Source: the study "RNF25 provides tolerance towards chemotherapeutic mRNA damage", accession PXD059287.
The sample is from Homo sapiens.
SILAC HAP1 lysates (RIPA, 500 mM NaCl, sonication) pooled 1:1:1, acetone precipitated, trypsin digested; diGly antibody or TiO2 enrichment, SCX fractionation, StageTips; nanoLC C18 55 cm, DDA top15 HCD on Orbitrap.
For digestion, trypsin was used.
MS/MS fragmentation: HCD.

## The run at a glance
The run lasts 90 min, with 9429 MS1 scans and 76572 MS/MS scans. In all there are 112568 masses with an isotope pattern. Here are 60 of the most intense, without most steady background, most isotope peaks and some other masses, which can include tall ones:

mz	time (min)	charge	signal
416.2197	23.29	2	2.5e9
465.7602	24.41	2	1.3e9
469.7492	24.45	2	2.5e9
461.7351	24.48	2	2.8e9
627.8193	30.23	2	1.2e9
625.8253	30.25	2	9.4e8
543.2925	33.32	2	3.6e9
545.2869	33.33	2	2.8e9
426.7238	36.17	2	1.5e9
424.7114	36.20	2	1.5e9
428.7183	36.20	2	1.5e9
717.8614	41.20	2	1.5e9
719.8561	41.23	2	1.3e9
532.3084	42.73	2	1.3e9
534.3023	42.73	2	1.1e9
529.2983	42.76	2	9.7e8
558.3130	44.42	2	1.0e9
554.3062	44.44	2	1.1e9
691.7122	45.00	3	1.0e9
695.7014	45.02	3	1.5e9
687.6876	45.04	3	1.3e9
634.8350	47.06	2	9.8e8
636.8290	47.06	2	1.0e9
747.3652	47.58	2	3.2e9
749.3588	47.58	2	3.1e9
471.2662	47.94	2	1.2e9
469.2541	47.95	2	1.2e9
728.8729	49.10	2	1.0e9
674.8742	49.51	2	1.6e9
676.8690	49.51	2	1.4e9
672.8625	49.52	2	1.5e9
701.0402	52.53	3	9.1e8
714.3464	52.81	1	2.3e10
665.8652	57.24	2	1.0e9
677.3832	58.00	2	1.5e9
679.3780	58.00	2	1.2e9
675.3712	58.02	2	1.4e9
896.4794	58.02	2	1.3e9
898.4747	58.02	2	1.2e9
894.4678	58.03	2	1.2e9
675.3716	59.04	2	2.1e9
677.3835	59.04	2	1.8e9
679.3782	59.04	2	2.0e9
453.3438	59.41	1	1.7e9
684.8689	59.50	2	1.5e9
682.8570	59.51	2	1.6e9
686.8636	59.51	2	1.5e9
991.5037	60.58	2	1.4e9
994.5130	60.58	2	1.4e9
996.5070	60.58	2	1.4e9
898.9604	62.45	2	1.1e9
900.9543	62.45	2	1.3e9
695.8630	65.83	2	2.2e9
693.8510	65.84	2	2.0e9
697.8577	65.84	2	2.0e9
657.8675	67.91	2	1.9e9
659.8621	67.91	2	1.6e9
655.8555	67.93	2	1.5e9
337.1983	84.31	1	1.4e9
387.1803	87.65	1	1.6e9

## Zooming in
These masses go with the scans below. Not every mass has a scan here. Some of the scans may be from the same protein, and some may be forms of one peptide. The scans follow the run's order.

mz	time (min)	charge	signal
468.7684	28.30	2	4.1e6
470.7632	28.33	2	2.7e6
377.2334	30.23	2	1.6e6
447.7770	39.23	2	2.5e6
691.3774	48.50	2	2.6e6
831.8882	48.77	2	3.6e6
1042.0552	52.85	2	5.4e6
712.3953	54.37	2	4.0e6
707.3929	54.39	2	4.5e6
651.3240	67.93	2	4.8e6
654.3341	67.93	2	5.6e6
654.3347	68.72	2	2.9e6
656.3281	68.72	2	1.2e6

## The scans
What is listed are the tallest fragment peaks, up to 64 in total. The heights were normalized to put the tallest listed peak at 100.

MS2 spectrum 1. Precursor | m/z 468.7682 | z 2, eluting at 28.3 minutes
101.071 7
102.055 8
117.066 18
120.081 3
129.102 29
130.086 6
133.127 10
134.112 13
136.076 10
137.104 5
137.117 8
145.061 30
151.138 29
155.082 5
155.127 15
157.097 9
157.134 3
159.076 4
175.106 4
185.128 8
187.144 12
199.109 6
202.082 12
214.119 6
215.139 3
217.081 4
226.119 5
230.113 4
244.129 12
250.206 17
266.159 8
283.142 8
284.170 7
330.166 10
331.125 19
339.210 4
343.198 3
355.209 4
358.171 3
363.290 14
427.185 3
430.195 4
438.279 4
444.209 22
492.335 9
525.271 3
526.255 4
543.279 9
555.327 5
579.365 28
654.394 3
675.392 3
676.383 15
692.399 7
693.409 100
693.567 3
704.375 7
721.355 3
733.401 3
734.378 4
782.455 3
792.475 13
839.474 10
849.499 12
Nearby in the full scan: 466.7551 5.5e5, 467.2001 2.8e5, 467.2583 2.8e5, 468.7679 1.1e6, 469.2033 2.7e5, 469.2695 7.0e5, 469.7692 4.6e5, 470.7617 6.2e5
Candidate: SGVNSELVK[Label:2H(4)]
Est. probability: 0.99
Assigned peaks: [(151.14, "y1"), (250.21, "y2"), (363.29, "y3"), (492.34, "y4"), (579.37, "y5"), (693.41, "y6"), (792.48, "y7"), (849.50, "y8"), (145.06, "b2"), (244.13, "b3"), (358.17, "b4"), (133.13, "y1-H2O"), (134.11, "y1-NH3"), (675.39, "y6-H2O"), (676.38, "y6-NH3"), (226.12, "b3-H2O"), (117.07, "a2"), (129.10, "internal GV-CO"), (157.10, "internal GV"), (202.08, "internal NS"), (214.12, "internal VN"), (217.08, "internal SE"), (330.17, "internal SEL"), (331.13, "internal NSE"), (430.20, "internal VNSE"), (444.21, "internal NSEL"), (102.06, "E immonium")]

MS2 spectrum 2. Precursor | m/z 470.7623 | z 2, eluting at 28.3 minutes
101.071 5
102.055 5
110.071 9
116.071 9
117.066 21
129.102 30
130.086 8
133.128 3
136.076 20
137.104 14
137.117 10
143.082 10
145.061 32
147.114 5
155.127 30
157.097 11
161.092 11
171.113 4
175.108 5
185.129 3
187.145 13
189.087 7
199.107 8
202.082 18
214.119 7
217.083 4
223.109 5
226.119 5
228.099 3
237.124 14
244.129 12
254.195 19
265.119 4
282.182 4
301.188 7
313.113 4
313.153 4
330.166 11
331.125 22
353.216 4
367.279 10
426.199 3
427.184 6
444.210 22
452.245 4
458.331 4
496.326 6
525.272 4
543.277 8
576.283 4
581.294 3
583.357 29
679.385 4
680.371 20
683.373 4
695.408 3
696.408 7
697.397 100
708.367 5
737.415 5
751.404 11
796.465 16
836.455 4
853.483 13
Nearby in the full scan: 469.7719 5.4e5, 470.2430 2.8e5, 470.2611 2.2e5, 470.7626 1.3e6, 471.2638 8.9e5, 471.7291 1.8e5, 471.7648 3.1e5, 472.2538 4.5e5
Against scan 1, the neutral mass is about 3.99 Da heavier. Shared peaks include that scan's b2 and b3. Shifted by that mass: scan 1's y1 to 155.13, y2 to 254.20, y3 to 367.28, y4 to 496.33, y5 to 583.36.
Candidate: SGVNSELVK[Label:13C(6)15N(2)]
Est. probability: 0.99
Assigned peaks: [(155.13, "y1"), (254.20, "y2"), (367.28, "y3"), (496.33, "y4"), (583.36, "y5"), (697.40, "y6"), (796.47, "y7"), (853.48, "y8"), (145.06, "b2"), (244.13, "b3"), (137.12, "y1-H2O"), (679.39, "y6-H2O"), (680.37, "y6-NH3"), (836.46, "y8-NH3"), (226.12, "b3-H2O"), (117.07, "a2"), (129.10, "internal GV-CO"), (157.10, "internal GV"), (189.09, "internal SE-CO"), (202.08, "internal NS"), (214.12, "internal VN"), (217.08, "internal SE"), (313.11, "internal NSE-H2O"), (330.17, "internal SEL"), (331.13, "internal NSE"), (444.21, "internal NSEL"), (102.06, "E immonium")]

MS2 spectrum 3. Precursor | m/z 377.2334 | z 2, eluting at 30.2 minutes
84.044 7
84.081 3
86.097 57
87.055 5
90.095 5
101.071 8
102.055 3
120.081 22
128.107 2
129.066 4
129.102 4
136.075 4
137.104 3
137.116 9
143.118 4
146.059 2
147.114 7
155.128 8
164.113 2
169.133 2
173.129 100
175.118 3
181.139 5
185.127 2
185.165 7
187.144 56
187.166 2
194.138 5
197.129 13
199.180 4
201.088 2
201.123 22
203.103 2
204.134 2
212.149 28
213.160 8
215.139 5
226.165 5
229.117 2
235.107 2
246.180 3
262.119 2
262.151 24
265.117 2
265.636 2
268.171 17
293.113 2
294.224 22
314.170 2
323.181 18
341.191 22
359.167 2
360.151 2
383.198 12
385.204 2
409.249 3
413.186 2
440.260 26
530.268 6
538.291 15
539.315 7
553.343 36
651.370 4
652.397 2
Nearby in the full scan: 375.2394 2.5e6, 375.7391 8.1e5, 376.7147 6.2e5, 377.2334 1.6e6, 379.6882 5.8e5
Candidate: SLIVEGK[Label:13C(6)15N(2)]
Est. probability: 0.90
Competing matches: SILVEGK[Label:13C(6)15N(2)], probability 0.05
Leucine and isoleucine cannot be told apart here.
Assigned peaks (top candidate): [(155.13, "y1"), (212.15, "y2"), (341.19, "y3"), (440.26, "y4"), (553.34, "y5"), (201.12, "b2"), (137.12, "y1-H2O"), (194.14, "y2-H2O"), (323.18, "y3-H2O"), (268.17, "y5-H2O^2"), (173.13, "a2"), (185.17, "internal IV-CO"), (213.16, "internal IV"), (229.12, "internal VE"), (84.04, "E-H2O immonium"), (86.10, "L/I immonium"), (102.06, "E immonium")]

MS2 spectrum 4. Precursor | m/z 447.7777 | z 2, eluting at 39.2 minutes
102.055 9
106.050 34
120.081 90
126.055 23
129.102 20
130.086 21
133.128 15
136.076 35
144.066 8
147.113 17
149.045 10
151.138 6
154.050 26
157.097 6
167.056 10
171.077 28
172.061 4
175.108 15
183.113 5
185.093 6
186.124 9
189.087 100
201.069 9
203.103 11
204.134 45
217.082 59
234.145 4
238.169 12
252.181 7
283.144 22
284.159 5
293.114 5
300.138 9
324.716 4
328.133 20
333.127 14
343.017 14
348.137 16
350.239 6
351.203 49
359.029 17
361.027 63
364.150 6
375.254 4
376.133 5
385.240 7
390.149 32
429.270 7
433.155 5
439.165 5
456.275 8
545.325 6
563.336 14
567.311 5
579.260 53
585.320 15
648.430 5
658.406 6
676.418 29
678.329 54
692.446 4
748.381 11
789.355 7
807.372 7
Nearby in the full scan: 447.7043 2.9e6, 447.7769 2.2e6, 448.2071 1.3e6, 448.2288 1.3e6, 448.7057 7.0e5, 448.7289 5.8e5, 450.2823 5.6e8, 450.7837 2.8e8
Candidate: TTVK[Label:2H(4)]ELIS
Est. probability: 0.70
Assigned peaks: [(106.05, "y1"), (692.45, "y6"), (203.10, "b2"), (563.34, "b5"), (676.42, "b6"), (185.09, "b2-H2O"), (284.16, "b3-H2O"), (545.33, "b5-H2O"), (658.41, "b6-H2O"), (175.11, "a2"), (102.06, "E immonium")]

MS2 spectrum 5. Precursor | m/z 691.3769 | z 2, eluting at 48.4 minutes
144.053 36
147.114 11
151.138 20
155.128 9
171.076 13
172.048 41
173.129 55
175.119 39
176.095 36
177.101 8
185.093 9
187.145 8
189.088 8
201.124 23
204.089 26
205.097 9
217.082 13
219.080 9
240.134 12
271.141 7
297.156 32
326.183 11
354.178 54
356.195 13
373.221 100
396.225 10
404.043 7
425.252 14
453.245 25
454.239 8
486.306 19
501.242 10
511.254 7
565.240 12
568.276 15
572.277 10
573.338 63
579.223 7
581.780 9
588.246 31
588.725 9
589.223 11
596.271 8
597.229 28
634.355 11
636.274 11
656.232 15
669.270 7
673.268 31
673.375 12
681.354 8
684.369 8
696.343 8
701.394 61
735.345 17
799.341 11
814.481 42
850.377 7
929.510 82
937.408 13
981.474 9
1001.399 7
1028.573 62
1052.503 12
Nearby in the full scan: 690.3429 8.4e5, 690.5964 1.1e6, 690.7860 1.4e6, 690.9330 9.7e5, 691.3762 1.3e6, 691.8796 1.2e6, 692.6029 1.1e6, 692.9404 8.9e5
Candidate: [Gln->pyro-Glu]-QK[GG]VDLQSLPTR
Est. probability: 0.99
Assigned peaks: [(175.12, "y1"), (373.22, "y3"), (486.31, "y4"), (573.34, "y5"), (701.39, "y6"), (814.48, "y7"), (929.51, "y8"), (1028.57, "y9"), (354.18, "b2"), (453.25, "b3"), (568.28, "b4"), (681.35, "b5"), (356.20, "y3-NH3"), (684.37, "y6-NH3"), (326.18, "a2"), (425.25, "a3"), (173.13, "internal SL-CO"), (201.12, "internal SL")]

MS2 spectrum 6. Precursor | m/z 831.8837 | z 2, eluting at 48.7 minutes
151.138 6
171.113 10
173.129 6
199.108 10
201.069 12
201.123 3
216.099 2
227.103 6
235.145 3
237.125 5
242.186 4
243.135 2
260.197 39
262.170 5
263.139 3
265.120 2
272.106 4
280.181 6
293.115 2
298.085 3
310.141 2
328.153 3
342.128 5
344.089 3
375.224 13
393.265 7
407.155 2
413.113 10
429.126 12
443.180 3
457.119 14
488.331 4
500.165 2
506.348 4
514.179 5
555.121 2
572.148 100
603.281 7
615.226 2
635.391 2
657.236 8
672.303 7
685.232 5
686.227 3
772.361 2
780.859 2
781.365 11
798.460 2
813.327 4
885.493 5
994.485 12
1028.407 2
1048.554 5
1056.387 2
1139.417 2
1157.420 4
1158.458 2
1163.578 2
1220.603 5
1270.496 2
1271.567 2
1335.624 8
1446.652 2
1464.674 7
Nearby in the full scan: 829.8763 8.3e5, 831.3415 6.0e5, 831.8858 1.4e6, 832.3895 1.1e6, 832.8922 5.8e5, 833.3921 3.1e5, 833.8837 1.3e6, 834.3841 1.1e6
Candidate: unidentified

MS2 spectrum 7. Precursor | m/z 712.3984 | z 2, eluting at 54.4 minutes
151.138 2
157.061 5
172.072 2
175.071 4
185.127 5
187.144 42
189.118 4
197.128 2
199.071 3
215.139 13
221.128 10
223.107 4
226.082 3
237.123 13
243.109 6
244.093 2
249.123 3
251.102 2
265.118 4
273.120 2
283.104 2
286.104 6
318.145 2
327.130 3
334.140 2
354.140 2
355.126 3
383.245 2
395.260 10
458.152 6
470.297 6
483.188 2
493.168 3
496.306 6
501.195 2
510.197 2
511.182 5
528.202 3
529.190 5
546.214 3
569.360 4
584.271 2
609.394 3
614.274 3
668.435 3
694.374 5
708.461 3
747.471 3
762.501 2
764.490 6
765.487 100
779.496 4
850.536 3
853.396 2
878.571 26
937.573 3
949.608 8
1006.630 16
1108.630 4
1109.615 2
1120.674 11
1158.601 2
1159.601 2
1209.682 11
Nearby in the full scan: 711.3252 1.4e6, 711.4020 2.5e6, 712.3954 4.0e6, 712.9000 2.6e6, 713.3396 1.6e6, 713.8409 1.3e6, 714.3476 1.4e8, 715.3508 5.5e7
Candidate: SSENGALPVVSVVR[Label:13C(6)15N(4)]
Est. probability: 0.99
Assigned peaks: [(185.13, "y1"), (470.30, "y4"), (569.36, "y5"), (668.44, "y6"), (765.49, "y7"), (383.25, "y7^2"), (878.57, "y8"), (949.61, "y9"), (1006.63, "y10"), (1120.67, "y11"), (175.07, "b2"), (546.21, "b6"), (747.47, "y7-H2O"), (157.06, "b2-H2O"), (286.10, "b3-H2O"), (458.15, "b5-NH3"), (528.20, "b6-H2O"), (529.19, "b6-NH3"), (172.07, "internal NG"), (197.13, "internal PV"), (226.08, "internal EN-H2O"), (243.11, "internal NGA"), (244.09, "internal EN")]

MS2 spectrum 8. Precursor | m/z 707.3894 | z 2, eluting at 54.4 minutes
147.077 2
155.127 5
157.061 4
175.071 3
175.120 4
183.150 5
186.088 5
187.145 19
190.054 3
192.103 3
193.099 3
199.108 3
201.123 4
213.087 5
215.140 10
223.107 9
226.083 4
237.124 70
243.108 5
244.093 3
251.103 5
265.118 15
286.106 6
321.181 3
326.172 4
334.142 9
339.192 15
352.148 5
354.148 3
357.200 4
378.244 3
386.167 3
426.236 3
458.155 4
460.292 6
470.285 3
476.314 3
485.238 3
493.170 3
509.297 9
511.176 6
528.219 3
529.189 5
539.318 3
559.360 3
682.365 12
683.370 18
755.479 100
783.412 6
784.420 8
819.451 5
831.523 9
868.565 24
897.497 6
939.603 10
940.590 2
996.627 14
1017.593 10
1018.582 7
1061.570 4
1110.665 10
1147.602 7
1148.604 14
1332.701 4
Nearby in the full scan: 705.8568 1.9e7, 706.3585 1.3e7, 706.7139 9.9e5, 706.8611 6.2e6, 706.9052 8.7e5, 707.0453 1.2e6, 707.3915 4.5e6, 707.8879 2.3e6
Against scan 7, the neutral mass is about 10.02 Da lighter. Recurring here: that scan's b2. Shifted by that mass, divided by the ion's charge: that scan's y7 to 755.48, y7^2 to 378.24, y8 to 868.57, y9 to 939.60, y10 to 996.63.
Candidate: SSENGALPVVSVVR
Est. probability: 0.99
Assigned peaks: [(175.12, "y1"), (460.29, "y4"), (559.36, "y5"), (755.48, "y7"), (378.24, "y7^2"), (868.57, "y8"), (939.60, "y9"), (996.63, "y10"), (1110.67, "y11"), (175.07, "b2"), (157.06, "b2-H2O"), (286.11, "b3-H2O"), (458.16, "b5-NH3"), (529.19, "b6-NH3"), (147.08, "a2"), (243.11, "internal NGA")]

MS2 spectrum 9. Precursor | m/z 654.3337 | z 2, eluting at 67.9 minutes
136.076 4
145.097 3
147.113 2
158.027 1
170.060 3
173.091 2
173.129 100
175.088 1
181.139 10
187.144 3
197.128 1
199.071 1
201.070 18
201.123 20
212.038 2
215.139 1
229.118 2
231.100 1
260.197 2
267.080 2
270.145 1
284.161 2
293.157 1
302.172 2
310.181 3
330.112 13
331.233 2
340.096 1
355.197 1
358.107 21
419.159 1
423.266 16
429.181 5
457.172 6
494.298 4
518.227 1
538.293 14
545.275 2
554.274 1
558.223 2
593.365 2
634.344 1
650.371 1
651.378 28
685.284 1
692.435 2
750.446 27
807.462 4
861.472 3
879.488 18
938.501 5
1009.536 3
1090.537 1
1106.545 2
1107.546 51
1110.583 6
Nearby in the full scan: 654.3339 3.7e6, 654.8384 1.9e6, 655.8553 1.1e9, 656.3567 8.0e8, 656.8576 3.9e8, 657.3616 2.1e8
Candidate: SIC[+125.0477]EVLDLER[+6.0201]
Est. probability: 0.90
Assigned peaks: [(181.14, "y1"), (310.18, "y2"), (423.27, "y3"), (538.29, "y4"), (651.38, "y5"), (750.45, "y6"), (879.49, "y7"), (1107.55, "y8"), (554.27, "y8^2"), (201.12, "b2"), (429.18, "b3"), (558.22, "b4"), (293.16, "y2-NH3"), (634.34, "y5-NH3"), (861.47, "y7-H2O"), (545.28, "y8-H2O^2"), (173.13, "a2"), (229.12, "internal EV"), (330.11, "internal C[+125.0477]E-CO"), (340.10, "internal C[+125.0477]E-H2O"), (358.11, "internal C[+125.0477]E"), (457.17, "internal C[+125.0477]EV")]

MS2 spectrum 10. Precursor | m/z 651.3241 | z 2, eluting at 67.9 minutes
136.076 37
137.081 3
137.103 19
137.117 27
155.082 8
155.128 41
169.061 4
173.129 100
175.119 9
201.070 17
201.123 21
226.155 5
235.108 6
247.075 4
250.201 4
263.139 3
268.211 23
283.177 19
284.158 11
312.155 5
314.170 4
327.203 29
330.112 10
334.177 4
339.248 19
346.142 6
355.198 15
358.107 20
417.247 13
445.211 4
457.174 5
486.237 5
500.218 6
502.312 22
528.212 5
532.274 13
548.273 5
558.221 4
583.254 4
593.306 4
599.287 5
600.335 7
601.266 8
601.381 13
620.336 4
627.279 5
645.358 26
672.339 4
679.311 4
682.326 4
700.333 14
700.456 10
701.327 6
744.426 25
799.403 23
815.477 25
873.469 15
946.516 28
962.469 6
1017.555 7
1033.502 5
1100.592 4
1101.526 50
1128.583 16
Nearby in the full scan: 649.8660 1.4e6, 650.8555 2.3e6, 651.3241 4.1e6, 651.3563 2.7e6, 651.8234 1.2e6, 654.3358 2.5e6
Relative to scan 9, the neutral mass is about 6.02 Da lighter. The peaks in common include that scan's b2 and b4. Moved by the same mass: that scan's y1 to 175.12, y3 to 417.25, y4 to 532.27, y5 to 645.36, y6 to 744.43.
Candidate: SIC[+125.0477]EVLDLER
Est. probability: 0.90
Assigned peaks: [(175.12, "y1"), (417.25, "y3"), (532.27, "y4"), (645.36, "y5"), (744.43, "y6"), (873.47, "y7"), (1101.53, "y8"), (201.12, "b2"), (558.22, "b4"), (173.13, "a2"), (457.17, "internal C[+125.0477]EV")]

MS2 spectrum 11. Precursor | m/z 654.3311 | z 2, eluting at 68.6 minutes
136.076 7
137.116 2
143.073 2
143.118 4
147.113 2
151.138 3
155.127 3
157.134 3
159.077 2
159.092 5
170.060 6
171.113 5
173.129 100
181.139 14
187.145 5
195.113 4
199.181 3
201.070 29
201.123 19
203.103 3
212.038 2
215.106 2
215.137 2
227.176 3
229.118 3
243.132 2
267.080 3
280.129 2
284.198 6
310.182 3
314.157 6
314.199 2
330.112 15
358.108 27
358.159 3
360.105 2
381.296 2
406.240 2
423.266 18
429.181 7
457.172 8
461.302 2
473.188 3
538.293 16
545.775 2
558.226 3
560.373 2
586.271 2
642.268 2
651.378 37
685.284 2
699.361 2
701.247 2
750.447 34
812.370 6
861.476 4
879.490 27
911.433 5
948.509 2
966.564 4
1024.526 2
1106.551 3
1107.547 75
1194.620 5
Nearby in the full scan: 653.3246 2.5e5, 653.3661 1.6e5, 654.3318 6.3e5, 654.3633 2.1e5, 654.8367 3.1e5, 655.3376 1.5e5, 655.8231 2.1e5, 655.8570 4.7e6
Same precursor as scan 9. Shared peaks include scan 9's y1, y2, y3, y4, y5, y6, y7 and y8.
Candidate: SIC[+125.0477]EVLDLER[+6.0201]
Est. probability: 0.90
Assigned peaks: [(181.14, "y1"), (310.18, "y2"), (423.27, "y3"), (538.29, "y4"), (651.38, "y5"), (750.45, "y6"), (879.49, "y7"), (1107.55, "y8"), (201.12, "b2"), (429.18, "b3"), (558.23, "b4"), (406.24, "y3-NH3"), (861.48, "y7-H2O"), (173.13, "a2"), (229.12, "internal EV"), (330.11, "internal C[+125.0477]E-CO"), (358.11, "internal C[+125.0477]E"), (358.16, "internal DLE"), (457.17, "internal C[+125.0477]EV")]

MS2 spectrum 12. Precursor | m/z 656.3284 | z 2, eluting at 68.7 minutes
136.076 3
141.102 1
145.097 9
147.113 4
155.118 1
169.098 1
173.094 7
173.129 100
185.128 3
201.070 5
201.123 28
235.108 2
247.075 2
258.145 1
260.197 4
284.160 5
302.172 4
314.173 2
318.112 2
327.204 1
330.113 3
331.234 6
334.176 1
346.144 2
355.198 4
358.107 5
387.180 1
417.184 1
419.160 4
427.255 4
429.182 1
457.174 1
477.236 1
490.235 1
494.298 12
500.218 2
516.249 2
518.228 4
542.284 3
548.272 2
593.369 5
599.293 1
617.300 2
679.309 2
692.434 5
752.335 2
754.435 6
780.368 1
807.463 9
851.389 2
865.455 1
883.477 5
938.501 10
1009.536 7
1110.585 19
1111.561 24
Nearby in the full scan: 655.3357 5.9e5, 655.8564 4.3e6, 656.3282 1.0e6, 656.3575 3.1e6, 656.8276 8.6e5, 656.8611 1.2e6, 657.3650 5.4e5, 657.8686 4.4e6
Against scan 10, this peptide measures about 10.01 Da heavier. The peaks in common include scan 10's b2. Moved by the same mass: scan 10's y1 to 185.13, y3 to 427.26, y4 to 542.28, y6 to 754.44, y7 to 883.48.
Candidate: SIC[+125.0477]EVLDLER[+10.0083]
Est. probability: 0.85
Assigned peaks: [(185.13, "y1"), (314.17, "y2"), (427.26, "y3"), (542.28, "y4"), (754.44, "y6"), (883.48, "y7"), (201.12, "b2"), (429.18, "b3"), (173.13, "a2"), (330.11, "internal C[+125.0477]E-CO"), (358.11, "internal C[+125.0477]E"), (457.17, "internal C[+125.0477]EV")]

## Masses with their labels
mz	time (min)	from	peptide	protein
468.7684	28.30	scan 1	SGVNSELVK[Label:2H(4)]	DEK
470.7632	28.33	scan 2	SGVNSELVK[Label:13C(6)15N(2)]	DEK
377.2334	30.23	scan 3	SLIVEGK[Label:13C(6)15N(2)]	DEK (or a close relative)
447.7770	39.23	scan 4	TTVK[Label:2H(4)]ELIS (uncertain)	DEK, if the peptide is right
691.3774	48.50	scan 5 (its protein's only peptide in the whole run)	[Gln->pyro-Glu]-QK[GG]VDLQSLPTR	DPY30 (rests on one peptide)
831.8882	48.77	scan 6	unassigned	-
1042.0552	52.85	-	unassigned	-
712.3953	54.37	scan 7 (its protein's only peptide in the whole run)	SSENGALPVVSVVR[Label:13C(6)15N(4)]	EXOSC1 (rests on one peptide)
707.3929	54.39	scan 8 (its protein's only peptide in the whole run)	SSENGALPVVSVVR	EXOSC1 (rests on one peptide)
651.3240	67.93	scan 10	SIC[+125.0477]EVLDLER	DEK
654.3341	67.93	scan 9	SIC[+125.0477]EVLDLER[+6.0201]	DEK
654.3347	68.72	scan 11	SIC[+125.0477]EVLDLER[+6.0201]	DEK
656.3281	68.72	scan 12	SIC[+125.0477]EVLDLER[+10.0083]	DEK

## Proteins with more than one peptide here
- Scans 1, 2, 3, 9, 10, 11 and 12: 3 peptides of Protein DEK (DEK, P35659). These scans cover residues 51-57 and 159-177 of its 375 residues. 1 of the peptides could also come from a close relative. Scan 4 may belong here too.